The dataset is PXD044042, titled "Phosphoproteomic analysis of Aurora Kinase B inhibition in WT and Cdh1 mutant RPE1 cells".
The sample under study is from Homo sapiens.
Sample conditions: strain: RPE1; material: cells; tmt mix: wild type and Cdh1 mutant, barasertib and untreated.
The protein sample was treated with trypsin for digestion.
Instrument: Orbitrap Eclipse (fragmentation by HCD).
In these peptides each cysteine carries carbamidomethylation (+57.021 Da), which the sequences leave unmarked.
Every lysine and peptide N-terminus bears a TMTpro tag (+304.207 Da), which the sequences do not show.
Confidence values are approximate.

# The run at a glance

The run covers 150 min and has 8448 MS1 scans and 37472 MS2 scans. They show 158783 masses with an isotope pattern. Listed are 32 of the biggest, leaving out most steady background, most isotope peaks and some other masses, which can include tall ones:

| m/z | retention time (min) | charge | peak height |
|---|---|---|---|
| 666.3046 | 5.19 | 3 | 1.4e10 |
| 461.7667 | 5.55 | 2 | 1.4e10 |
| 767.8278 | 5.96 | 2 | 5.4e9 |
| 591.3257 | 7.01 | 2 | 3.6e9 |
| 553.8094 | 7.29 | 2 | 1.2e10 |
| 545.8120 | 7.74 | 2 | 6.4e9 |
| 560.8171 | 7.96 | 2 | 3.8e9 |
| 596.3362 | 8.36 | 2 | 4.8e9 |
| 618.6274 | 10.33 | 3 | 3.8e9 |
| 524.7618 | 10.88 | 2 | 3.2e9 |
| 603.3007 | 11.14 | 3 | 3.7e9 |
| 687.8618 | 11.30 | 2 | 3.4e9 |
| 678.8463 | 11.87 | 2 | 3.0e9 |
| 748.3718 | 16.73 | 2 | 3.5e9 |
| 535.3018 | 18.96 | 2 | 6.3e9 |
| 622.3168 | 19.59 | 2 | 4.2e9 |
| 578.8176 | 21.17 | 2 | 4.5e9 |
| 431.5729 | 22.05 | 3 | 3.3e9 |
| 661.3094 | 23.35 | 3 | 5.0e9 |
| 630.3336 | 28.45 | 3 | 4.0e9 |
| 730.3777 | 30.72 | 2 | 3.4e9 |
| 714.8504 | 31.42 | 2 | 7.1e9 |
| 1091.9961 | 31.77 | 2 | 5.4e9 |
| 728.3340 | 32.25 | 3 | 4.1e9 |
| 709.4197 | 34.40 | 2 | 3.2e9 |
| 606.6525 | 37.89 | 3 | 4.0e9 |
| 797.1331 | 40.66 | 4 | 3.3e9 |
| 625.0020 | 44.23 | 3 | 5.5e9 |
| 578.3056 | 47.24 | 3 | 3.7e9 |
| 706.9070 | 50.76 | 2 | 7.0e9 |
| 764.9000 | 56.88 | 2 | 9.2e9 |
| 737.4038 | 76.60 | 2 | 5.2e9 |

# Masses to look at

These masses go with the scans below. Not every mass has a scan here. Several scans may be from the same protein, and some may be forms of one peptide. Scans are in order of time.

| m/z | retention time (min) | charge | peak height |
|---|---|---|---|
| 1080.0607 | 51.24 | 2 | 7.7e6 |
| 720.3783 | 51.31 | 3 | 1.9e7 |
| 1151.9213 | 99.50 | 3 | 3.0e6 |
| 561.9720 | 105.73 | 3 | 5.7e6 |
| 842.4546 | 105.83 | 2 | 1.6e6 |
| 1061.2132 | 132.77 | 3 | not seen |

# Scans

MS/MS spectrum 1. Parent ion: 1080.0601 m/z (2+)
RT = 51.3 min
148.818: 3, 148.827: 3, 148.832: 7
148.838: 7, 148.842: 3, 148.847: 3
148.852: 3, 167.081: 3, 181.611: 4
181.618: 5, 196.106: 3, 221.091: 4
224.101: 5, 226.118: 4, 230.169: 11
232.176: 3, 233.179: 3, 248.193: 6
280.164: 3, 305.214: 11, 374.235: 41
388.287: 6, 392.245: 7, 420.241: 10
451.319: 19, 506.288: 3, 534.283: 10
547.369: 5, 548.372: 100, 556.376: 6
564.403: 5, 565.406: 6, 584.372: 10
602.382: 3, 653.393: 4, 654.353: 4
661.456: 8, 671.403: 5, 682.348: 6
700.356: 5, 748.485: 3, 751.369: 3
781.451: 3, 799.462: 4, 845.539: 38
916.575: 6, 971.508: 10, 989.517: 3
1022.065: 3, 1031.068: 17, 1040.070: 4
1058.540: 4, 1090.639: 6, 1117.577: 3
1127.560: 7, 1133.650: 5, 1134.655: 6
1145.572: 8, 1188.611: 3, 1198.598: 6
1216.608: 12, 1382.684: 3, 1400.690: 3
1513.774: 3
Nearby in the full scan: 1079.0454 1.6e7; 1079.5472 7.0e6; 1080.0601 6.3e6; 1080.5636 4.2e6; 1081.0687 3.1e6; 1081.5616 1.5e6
Interpretation: S(ph)PLSQGDSSAPSLPK 85%
Labelled peaks:
y1	451.319
y2	548.372
y3	661.456
y4	748.485
y5	845.539
y6	916.575
y8	1090.639
b3	682.348
b3-H3PO4	584.372
b4-H3PO4	671.403
b4-H2O	751.369
b5-H3PO4	799.462
b7-H3PO4	971.508
b8-H3PO4	1058.540
b9-H3PO4	1145.572
b10-H3PO4	1216.608
b12-H3PO4	1400.690
b13-H3PO4	1513.774
a3	654.353
precursor-H3PO4++	1031.068
cleaved tag	305.214

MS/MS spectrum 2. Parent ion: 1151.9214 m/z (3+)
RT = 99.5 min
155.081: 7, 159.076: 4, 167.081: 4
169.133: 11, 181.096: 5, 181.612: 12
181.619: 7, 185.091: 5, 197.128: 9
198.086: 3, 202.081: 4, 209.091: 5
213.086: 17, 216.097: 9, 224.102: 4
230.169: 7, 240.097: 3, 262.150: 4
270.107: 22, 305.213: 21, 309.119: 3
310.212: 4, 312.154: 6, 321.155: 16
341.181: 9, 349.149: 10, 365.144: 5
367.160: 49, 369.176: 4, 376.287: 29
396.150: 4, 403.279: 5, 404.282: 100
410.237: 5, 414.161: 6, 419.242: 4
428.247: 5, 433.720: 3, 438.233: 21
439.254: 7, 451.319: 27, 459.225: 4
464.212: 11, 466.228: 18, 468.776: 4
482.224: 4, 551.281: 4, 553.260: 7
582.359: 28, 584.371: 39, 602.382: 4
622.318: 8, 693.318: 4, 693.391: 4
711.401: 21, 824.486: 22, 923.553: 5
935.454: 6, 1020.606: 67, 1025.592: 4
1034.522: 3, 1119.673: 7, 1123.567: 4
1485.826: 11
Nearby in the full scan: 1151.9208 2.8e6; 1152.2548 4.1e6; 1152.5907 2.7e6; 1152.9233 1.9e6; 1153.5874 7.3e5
Interpretation: VPTPS(ph)SVASAETNSQQPGPDVPVLEMK 60%; else VPT(ph)PSSVASAETNSQQPGPDVPVLEMK 25%; else VPTPSS(ph)VASAETNSQQPGPDVPVLEMK 5%
Labelled peaks (first sequence):
y1	451.319
y2	582.359
y3	711.401
y4	824.486
y5	923.553
y6	1020.606
y7	1119.673
y11	1485.826
b1	404.282
b3	602.382
b8	1123.567
y3-H2O	693.391
b3-H2O	584.371
b6-H2O	935.454
b7-H2O	1034.522
b8-H3PO4	1025.592
a1	376.287
internal PG	155.081
internal AS	159.076
internal VP-CO	169.133
internal PD-CO	185.091
internal VP	197.128
internal TN-H2O	198.086
internal NS	202.081
internal PD	213.086
internal TN	216.097
internal GPD	270.107
internal PVL	310.212
internal PDV	312.154
internal PGPD	367.160
internal GPDV	369.176
internal PVLE	439.254
internal PGPDV	466.228
cleaved tag	305.213

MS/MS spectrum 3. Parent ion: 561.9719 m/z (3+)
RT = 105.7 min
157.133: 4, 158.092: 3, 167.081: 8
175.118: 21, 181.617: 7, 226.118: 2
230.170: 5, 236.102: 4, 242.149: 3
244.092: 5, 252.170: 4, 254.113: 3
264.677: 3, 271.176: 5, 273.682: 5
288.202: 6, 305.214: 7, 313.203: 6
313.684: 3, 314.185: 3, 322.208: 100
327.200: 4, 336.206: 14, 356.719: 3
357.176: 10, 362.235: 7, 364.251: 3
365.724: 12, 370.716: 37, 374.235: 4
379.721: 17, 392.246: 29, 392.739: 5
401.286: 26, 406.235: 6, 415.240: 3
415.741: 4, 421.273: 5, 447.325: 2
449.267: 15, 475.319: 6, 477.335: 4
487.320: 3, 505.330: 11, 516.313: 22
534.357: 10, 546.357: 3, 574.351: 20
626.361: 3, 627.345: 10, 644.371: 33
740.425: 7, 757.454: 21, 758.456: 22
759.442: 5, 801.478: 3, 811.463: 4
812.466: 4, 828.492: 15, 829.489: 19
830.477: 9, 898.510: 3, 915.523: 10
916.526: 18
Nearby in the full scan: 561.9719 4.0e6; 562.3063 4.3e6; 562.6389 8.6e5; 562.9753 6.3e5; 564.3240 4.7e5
Interpretation: SIS(ph)PSALQDLLR 99%
Labelled peaks:
y1	175.118
y2	288.202
y3	401.286
y4	516.313
y5	644.371
y6	757.454
y7	828.492
y8	915.523
b1	392.246
b2	505.330
y1-NH3	158.092
y2-NH3	271.176
y5-H2O	626.361
y5-NH3	627.345
y5-H2O++	313.684
y6-NH3	740.425
y6-NH3++	370.716
y7-NH3	811.463
y7-NH3++	406.235
b2-H2O	487.320
b3-H3PO4	574.351
a1	364.251
a2	477.335
internal LQ	242.149
internal QD	244.092
internal LQD	357.176
cleaved tag	305.214
y7-NH3 iso1	812.466

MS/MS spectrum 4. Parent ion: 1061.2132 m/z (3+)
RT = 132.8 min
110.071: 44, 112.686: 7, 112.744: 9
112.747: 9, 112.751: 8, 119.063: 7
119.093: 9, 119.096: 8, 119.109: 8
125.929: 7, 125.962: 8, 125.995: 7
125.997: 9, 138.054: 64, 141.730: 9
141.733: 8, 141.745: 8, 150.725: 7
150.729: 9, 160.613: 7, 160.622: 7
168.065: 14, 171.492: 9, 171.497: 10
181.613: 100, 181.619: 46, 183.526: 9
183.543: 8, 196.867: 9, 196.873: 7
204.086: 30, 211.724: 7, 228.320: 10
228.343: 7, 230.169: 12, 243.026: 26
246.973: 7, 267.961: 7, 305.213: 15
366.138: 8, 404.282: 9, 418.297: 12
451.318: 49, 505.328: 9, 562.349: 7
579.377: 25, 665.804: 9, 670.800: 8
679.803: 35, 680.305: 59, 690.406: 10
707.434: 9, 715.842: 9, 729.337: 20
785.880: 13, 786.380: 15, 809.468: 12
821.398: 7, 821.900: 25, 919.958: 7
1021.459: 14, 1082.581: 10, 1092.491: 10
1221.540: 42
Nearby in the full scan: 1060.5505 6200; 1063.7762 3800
Interpretation: VEEEDDAEHVLALTMLCLTEGAK 99%
Labelled peaks:
y1	451.318
y3	579.377
y5	809.468
y7	1082.581
b1	404.282
b6	1021.459
b7	1092.491
b8	1221.540
b9++	679.803
b10++	729.337
b11++	785.880
b12++	821.398
y3-NH3	562.349
y4-H2O	690.406
b9-H2O++	670.800
a2	505.328
immonium H	110.071
cleaved tag	305.213
b11++ iso1	786.380

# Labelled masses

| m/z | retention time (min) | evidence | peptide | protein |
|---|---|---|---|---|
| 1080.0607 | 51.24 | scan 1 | S(ph)PLSQGDSSAPSLPK | CREBBP |
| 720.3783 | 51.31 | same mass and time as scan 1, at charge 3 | S(ph)PLSQGDSSAPSLPK | CREBBP |
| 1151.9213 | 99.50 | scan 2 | VPTPS(ph)SVASAETNSQQPGPDVPVLEMK (site uncertain) | CREBBP |
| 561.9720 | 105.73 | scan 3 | SIS(ph)PSALQDLLR | CREBBP |
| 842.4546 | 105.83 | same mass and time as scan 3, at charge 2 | SIS(ph)PSALQDLLR | CREBBP |
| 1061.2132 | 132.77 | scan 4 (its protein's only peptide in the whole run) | VEEEDDAEHVLALTMLCLTEGAK | NPM3 (rests on one peptide) |

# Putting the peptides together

- Scans 1, 2 and 3: 3 peptides of CREB-binding protein (CREBBP, Q92793). These scans cover residues 121-135, 972-998 and 2061-2072 of its 2442 residues.